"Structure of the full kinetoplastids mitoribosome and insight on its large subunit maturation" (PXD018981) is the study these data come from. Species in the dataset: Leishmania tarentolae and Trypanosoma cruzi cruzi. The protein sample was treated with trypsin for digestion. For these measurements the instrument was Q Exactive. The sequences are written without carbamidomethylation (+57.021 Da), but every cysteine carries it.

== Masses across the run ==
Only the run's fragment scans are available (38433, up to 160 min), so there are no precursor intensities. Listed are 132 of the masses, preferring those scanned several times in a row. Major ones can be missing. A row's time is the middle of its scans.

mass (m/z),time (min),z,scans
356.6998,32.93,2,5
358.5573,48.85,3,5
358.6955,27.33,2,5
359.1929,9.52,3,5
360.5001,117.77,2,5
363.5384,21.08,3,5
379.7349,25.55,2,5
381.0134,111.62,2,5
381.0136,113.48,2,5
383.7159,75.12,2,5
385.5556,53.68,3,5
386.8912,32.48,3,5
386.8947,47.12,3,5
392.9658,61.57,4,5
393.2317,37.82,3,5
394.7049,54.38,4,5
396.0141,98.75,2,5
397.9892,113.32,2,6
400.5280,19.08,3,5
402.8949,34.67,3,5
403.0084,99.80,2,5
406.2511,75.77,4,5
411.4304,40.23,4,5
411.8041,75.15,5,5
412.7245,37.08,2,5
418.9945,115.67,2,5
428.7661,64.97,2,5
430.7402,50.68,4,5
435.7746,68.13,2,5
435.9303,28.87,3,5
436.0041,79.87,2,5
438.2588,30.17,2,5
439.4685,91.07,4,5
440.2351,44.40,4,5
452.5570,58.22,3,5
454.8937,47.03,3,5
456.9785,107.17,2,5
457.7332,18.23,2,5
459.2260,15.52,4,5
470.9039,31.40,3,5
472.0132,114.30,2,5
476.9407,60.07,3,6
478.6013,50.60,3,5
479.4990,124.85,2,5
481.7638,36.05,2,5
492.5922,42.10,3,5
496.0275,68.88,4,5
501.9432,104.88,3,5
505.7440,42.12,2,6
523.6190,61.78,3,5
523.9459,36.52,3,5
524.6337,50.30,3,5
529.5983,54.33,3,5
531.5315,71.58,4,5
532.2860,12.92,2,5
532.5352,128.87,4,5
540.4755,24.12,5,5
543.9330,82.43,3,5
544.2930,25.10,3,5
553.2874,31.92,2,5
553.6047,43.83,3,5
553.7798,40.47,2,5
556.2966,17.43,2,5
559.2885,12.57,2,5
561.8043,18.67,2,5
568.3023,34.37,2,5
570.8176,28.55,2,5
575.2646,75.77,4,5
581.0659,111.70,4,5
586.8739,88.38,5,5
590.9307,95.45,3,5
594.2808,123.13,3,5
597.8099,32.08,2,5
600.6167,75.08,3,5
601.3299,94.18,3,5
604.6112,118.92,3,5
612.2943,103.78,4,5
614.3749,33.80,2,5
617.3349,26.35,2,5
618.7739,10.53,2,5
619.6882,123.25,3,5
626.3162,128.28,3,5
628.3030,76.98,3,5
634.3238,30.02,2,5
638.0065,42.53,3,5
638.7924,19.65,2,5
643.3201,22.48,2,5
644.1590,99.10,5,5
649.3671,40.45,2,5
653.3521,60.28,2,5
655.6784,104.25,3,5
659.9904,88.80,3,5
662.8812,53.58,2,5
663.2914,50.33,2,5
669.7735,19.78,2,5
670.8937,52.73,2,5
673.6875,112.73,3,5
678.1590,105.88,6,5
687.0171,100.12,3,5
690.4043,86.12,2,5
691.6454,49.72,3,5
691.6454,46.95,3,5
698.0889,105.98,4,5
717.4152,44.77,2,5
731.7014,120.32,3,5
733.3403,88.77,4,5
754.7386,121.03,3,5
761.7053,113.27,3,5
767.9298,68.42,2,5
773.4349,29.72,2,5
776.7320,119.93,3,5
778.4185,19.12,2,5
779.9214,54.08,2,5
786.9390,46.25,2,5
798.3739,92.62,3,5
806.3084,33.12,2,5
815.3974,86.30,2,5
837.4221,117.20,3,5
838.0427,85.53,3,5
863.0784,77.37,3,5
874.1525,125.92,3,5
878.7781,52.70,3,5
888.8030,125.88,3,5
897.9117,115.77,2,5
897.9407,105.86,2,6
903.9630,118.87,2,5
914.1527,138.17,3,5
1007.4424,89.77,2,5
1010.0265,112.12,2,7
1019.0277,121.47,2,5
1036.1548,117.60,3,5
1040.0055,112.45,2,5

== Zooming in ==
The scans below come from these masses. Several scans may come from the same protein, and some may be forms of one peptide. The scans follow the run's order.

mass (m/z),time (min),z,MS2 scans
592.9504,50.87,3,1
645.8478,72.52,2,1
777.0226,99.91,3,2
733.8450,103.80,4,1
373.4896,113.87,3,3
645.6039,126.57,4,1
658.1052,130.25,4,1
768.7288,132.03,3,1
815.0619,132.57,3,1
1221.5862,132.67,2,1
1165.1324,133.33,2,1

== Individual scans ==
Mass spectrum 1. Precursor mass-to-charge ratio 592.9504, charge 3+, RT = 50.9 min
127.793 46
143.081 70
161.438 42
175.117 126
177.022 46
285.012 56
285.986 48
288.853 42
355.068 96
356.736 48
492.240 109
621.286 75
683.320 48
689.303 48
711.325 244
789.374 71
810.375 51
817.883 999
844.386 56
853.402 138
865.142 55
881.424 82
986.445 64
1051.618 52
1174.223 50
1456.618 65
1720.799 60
Interpretation: AAGGVTEREDAVESTER (99%)
Protein: G domain-containing protein (ECC02_001427, A0A7J6YGR1, Trypanosoma cruzi)
Annotation: 175.117 y1+, 492.240 y4+, 621.286 y5+, 711.325 y12++, 789.374 y14++, 817.883 y15++, 853.402 y16++, 143.081 b2+, 986.445 b10+, 844.386 y16-H2O++

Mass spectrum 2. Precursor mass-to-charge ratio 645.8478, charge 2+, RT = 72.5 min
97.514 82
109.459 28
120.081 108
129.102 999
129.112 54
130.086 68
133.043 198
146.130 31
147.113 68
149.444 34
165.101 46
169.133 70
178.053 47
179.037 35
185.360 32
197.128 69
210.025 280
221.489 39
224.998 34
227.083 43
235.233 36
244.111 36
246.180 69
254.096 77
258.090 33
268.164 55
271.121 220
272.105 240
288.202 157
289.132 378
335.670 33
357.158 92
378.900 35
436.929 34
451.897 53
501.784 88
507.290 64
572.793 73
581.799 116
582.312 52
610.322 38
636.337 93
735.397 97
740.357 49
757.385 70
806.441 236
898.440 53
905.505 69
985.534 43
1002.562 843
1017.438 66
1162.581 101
Interpretation: KCPVAVENFVK (99%)
Protein: Peptidyl-prolyl cis-trans isomerase (ECC02_006353, A0A7J6Y1K2, Trypanosoma cruzi)
Annotation: 147.113 y1+, 246.180 y2+, 507.290 y4+, 636.337 y5+, 735.397 y6+, 806.441 y7+, 905.505 y8+, 1002.562 y9+, 501.784 y9++, 1162.581 y10+, 581.799 y10++, 289.132 b2+, 898.440 b8+, 572.793 b10++, 129.102 y1-H2O+, 130.086 y1-NH3+, 985.534 y9-NH3+, 271.121 b2-H2O+, 272.105 b2-NH3+, 169.133 internal-PV-CO, 197.128 internal-PV, 258.090 internal-CP, 268.164 internal-PVA, 357.158 internal-CPV, 610.322 internal-PVAVEN, 120.081 Imm-F, 133.043 Imm-C(cam)

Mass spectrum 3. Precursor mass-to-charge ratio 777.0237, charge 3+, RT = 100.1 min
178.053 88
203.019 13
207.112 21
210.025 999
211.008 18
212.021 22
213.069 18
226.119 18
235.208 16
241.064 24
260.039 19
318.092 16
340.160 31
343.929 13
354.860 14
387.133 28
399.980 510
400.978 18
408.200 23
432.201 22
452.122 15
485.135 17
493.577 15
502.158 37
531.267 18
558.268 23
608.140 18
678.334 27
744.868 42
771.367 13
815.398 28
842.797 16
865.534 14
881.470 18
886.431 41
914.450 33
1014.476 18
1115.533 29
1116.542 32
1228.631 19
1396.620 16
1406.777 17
Interpretation: CPEDPQNPYLTQAHFVCPR (99%)
Protein: G domain-containing protein (ECC02_001427, A0A7J6YGR1, Trypanosoma cruzi)
Annotation: 432.201 y3+, 531.267 y4+, 678.334 y5+, 815.398 y6+, 408.200 y6++, 886.431 y7+, 1014.476 y8+, 1115.533 y9+, 558.268 y9++, 1228.631 y10+, 744.868 y12++, 914.450 y15++, 387.133 b3+, 502.158 b4+, 1116.542 y9+ 13C

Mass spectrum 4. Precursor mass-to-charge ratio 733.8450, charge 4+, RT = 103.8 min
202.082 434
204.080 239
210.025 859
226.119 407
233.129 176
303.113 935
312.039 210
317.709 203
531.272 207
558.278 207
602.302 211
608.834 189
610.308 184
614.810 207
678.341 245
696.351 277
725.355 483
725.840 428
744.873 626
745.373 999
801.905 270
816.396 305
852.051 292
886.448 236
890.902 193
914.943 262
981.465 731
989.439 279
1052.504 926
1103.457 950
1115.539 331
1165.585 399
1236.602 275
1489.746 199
Interpretation: SNIMRCPEDPQNPYLTQAHFVCPR via the M+2 peak (85%)
Protein: G domain-containing protein (ECC02_001427, A0A7J6YGR1, Trypanosoma cruzi)
Annotation: 531.272 y4+, 678.341 y5+, 886.448 y7+, 1115.539 y9+, 558.278 y9++, 614.810 y10++, 696.351 y11++, 744.873 y12++, 801.905 y13++, 202.082 b2+, 602.302 b5+, 1103.457 b9+, 745.373 y12++ 13C

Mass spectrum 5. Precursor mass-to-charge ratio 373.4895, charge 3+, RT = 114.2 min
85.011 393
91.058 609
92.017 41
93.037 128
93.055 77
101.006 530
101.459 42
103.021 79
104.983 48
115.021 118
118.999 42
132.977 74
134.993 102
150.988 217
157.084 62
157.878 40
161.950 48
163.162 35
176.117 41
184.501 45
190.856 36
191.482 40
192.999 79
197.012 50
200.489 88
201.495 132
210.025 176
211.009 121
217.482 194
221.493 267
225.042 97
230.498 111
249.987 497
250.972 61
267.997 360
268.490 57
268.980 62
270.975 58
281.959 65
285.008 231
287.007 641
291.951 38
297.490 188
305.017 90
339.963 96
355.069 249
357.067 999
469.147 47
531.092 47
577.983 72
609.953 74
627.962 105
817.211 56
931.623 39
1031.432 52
Interpretation: unidentified

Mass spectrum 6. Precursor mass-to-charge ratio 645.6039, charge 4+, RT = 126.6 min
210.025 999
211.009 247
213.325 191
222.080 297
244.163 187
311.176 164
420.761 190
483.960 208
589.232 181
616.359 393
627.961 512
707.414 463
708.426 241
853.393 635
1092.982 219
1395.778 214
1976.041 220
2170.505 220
Interpretation: [Gln->pyro-Glu]-QTSPWRNPLVWPTNVIPTKHPK (60%)
Protein: G domain-containing protein (ECC02_001427, A0A7J6YGR1, Trypanosoma cruzi), if the peptide is right
Annotation: 244.163 y2+, 707.414 y6+, 616.359 y11++, 853.393 b7+

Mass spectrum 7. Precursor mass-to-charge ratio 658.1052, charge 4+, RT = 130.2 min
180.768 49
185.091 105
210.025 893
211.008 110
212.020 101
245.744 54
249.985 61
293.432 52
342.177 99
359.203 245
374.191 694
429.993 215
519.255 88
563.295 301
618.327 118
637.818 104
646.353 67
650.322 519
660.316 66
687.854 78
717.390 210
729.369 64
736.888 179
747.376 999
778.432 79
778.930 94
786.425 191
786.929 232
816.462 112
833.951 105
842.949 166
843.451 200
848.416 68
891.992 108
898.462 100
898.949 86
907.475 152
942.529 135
Interpretation: VVKGFDAVEEIERVPLTPSGFPSR (99%)
Protein: Peptidyl-prolyl cis-trans isomerase (ECC02_006353, A0A7J6Y1K2, Trypanosoma cruzi)
Annotation: 359.203 y3+, 563.295 y5+, 650.322 y6+, 747.376 y7+, 374.191 y7++, 848.416 y8+, 778.432 y14++, 842.949 y15++, 907.475 y16++, 646.353 b6+, 717.390 b7+, 816.462 b8+, 736.888 b13++, 786.425 b14++, 342.177 y3-NH3+, 729.369 y7-H2O+, 833.951 y15-H2O++, 898.462 y16-H2O++, 898.949 y16-NH3++, 185.091 internal-PS, 778.930 y14++ 13C, 786.929 b14++ 13C, 843.451 y15++ 13C

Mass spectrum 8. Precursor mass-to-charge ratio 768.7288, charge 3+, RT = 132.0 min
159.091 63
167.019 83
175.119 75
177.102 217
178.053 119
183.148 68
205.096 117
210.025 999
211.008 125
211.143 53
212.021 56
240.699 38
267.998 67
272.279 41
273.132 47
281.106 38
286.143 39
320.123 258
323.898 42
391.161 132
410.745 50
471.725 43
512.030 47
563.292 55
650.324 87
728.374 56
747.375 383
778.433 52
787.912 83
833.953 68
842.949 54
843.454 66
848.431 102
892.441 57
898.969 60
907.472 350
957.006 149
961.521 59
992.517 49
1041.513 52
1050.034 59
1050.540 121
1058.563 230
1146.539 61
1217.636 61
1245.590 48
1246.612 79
Interpretation: GFDAVEEIERVPLTPSGFPSR via the M+1 peak (99%)
Protein: Peptidyl-prolyl cis-trans isomerase (ECC02_006353, A0A7J6Y1K2, Trypanosoma cruzi)
Annotation: 175.119 y1+, 563.292 y5+, 650.324 y6+, 747.375 y7+, 848.431 y8+, 961.521 y9+, 1058.563 y10+, 778.433 y14++, 842.949 y15++, 907.472 y16++, 957.006 y17++, 992.517 y18++, 1050.034 y19++, 205.096 b2+, 320.123 b3+, 391.161 b4+, 1146.539 b10+, 1245.590 b11+, 728.374 b13++, 833.953 y15-H2O++, 898.969 y16-NH3++, 1041.513 y19-NH3++, 177.102 a2+, 183.148 internal-PL-CO, 211.143 internal-PL, 843.454 y15++ 13C, 1050.540 y19++ 13C

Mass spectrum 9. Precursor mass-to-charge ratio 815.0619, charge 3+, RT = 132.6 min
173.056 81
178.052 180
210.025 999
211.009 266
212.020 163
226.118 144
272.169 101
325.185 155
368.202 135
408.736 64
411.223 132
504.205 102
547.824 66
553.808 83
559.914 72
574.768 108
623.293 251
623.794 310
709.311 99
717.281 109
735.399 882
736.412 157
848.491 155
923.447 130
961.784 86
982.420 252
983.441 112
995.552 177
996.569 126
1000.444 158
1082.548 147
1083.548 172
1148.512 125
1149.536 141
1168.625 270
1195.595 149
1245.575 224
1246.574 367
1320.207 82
Interpretation: VPSTAGMGDPSFGDQFLPQVTYK via the M+1 peak (60%)
Protein: Peptidyl-prolyl cis-trans isomerase (ECC02_006353, A0A7J6Y1K2, Trypanosoma cruzi), if the peptide is right
Annotation: 411.223 y3+, 735.399 y6+, 368.202 y6++, 848.491 y7+, 995.552 y8+, 1000.444 b11+, 553.808 y9-NH3++, 982.420 b11-H2O+, 325.185 internal-PQV, 504.205 internal-PSFGD

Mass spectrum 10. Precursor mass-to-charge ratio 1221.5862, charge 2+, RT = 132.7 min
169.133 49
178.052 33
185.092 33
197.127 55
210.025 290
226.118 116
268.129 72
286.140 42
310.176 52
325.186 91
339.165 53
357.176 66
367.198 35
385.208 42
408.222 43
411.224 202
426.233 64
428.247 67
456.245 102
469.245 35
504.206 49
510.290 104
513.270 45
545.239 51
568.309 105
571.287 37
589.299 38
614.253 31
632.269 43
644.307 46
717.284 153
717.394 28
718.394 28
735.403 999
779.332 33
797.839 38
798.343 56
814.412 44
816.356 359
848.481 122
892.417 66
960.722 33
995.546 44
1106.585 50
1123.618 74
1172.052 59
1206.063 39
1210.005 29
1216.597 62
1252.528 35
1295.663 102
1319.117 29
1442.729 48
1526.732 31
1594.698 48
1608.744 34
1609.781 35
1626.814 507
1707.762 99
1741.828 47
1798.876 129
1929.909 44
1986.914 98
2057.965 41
Interpretation: VPSTAGMGDPSFGDQFLPQVTYK (99%)
Protein: Peptidyl-prolyl cis-trans isomerase (ECC02_006353, A0A7J6Y1K2, Trypanosoma cruzi)
Annotation: 310.176 y2+, 411.224 y3+, 510.290 y4+, 735.403 y6+, 848.481 y7+, 995.546 y8+, 1123.618 y9+, 1295.663 y11+, 1442.729 y12+, 1626.814 y14+, 1741.828 y15+, 1798.876 y16+, 1929.909 y17+, 1986.914 y18+, 2057.965 y19+, 1172.052 y22++, 197.127 b2+, 385.208 b4+, 456.245 b5+, 513.270 b6+, 644.307 b7+, 816.356 b9+, 1594.698 b16+, 1707.762 b17+, 717.394 y6-H2O+, 1106.585 y9-NH3+, 1609.781 y14-NH3+, 367.198 b4-H2O+, 798.343 b9-H2O+, 169.133 a2+, 428.247 a5+, 185.092 internal-PS, 226.118 internal-PQ, 268.129 internal-PST-H2O, 286.140 internal-PST, 325.186 internal-PQV, 357.176 internal-PSTA, 426.233 internal-PQVT, 504.206 internal-PSFGD, 545.239 internal-PSTAGM, 589.299 internal-PQVTY, 632.269 internal-PSFGDQ

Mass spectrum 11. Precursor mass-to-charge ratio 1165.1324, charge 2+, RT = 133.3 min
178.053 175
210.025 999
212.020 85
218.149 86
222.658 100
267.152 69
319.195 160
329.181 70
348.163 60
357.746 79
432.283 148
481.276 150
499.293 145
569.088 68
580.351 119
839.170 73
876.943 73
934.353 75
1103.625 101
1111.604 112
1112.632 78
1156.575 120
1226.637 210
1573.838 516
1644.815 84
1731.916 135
Interpretation: GLVGTAVSAPHLN[Deamidated]GSQFFILTAK (85%)
Protein: Peptidyl-prolyl cis-trans isomerase (ECC02_006353, A0A7J6Y1K2, Trypanosoma cruzi)
Annotation: 218.149 y2+, 319.195 y3+, 432.283 y4+, 1111.604 y10+, 1226.637 y11+, 1573.838 y14+, 1731.916 y16+, 499.293 b6+, 1103.625 b12+, 481.276 b6-H2O+, 580.351 b7-H2O+, 329.181 internal-VGTA

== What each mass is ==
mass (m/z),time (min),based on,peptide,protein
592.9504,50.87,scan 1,AAGGVTEREDAVESTER,G domain-containing protein (A0A7J6YGR1)
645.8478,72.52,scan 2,KCPVAVENFVK,Peptidyl-prolyl cis-trans isomerase (A0A7J6Y1K2)
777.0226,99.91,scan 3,CPEDPQNPYLTQAHFVCPR,G domain-containing protein (A0A7J6YGR1)
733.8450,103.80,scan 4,SNIMRCPEDPQNPYLTQAHFVCPR via the M+2 peak,G domain-containing protein (A0A7J6YGR1)
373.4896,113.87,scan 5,unknown,-
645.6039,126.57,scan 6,[Gln->pyro-Glu]-QTSPWRNPLVWPTNVIPTKHPK (uncertain),"G domain-containing protein (A0A7J6YGR1), if the peptide is right"
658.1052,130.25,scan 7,VVKGFDAVEEIERVPLTPSGFPSR,Peptidyl-prolyl cis-trans isomerase (A0A7J6Y1K2)
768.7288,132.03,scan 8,GFDAVEEIERVPLTPSGFPSR via the M+1 peak,Peptidyl-prolyl cis-trans isomerase (A0A7J6Y1K2)
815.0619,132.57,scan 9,VPSTAGMGDPSFGDQFLPQVTYK via the M+1 peak (uncertain),"Peptidyl-prolyl cis-trans isomerase (A0A7J6Y1K2), if the peptide is right"
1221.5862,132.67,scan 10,VPSTAGMGDPSFGDQFLPQVTYK,Peptidyl-prolyl cis-trans isomerase (A0A7J6Y1K2)
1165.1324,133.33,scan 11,GLVGTAVSAPHLN[Deamidated]GSQFFILTAK,Peptidyl-prolyl cis-trans isomerase (A0A7J6Y1K2)

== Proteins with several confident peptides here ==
- Scans 1, 3 and 4: 3 peptides of G domain-containing protein (ECC02_001427, A0A7J6YGR1, Trypanosoma cruzi). These scans cover residues 422-438 and 540-563 of its 707 residues. Scan 6 may belong here too.
- Scans 2, 7, 8, 10 and 11: 5 peptides of Peptidyl-prolyl cis-trans isomerase (ECC02_006353, A0A7J6Y1K2, Trypanosoma cruzi). These scans cover residues 103-113, 124-146, 195-217 and 232-255 of its 265 residues. Scan 9 may belong here too.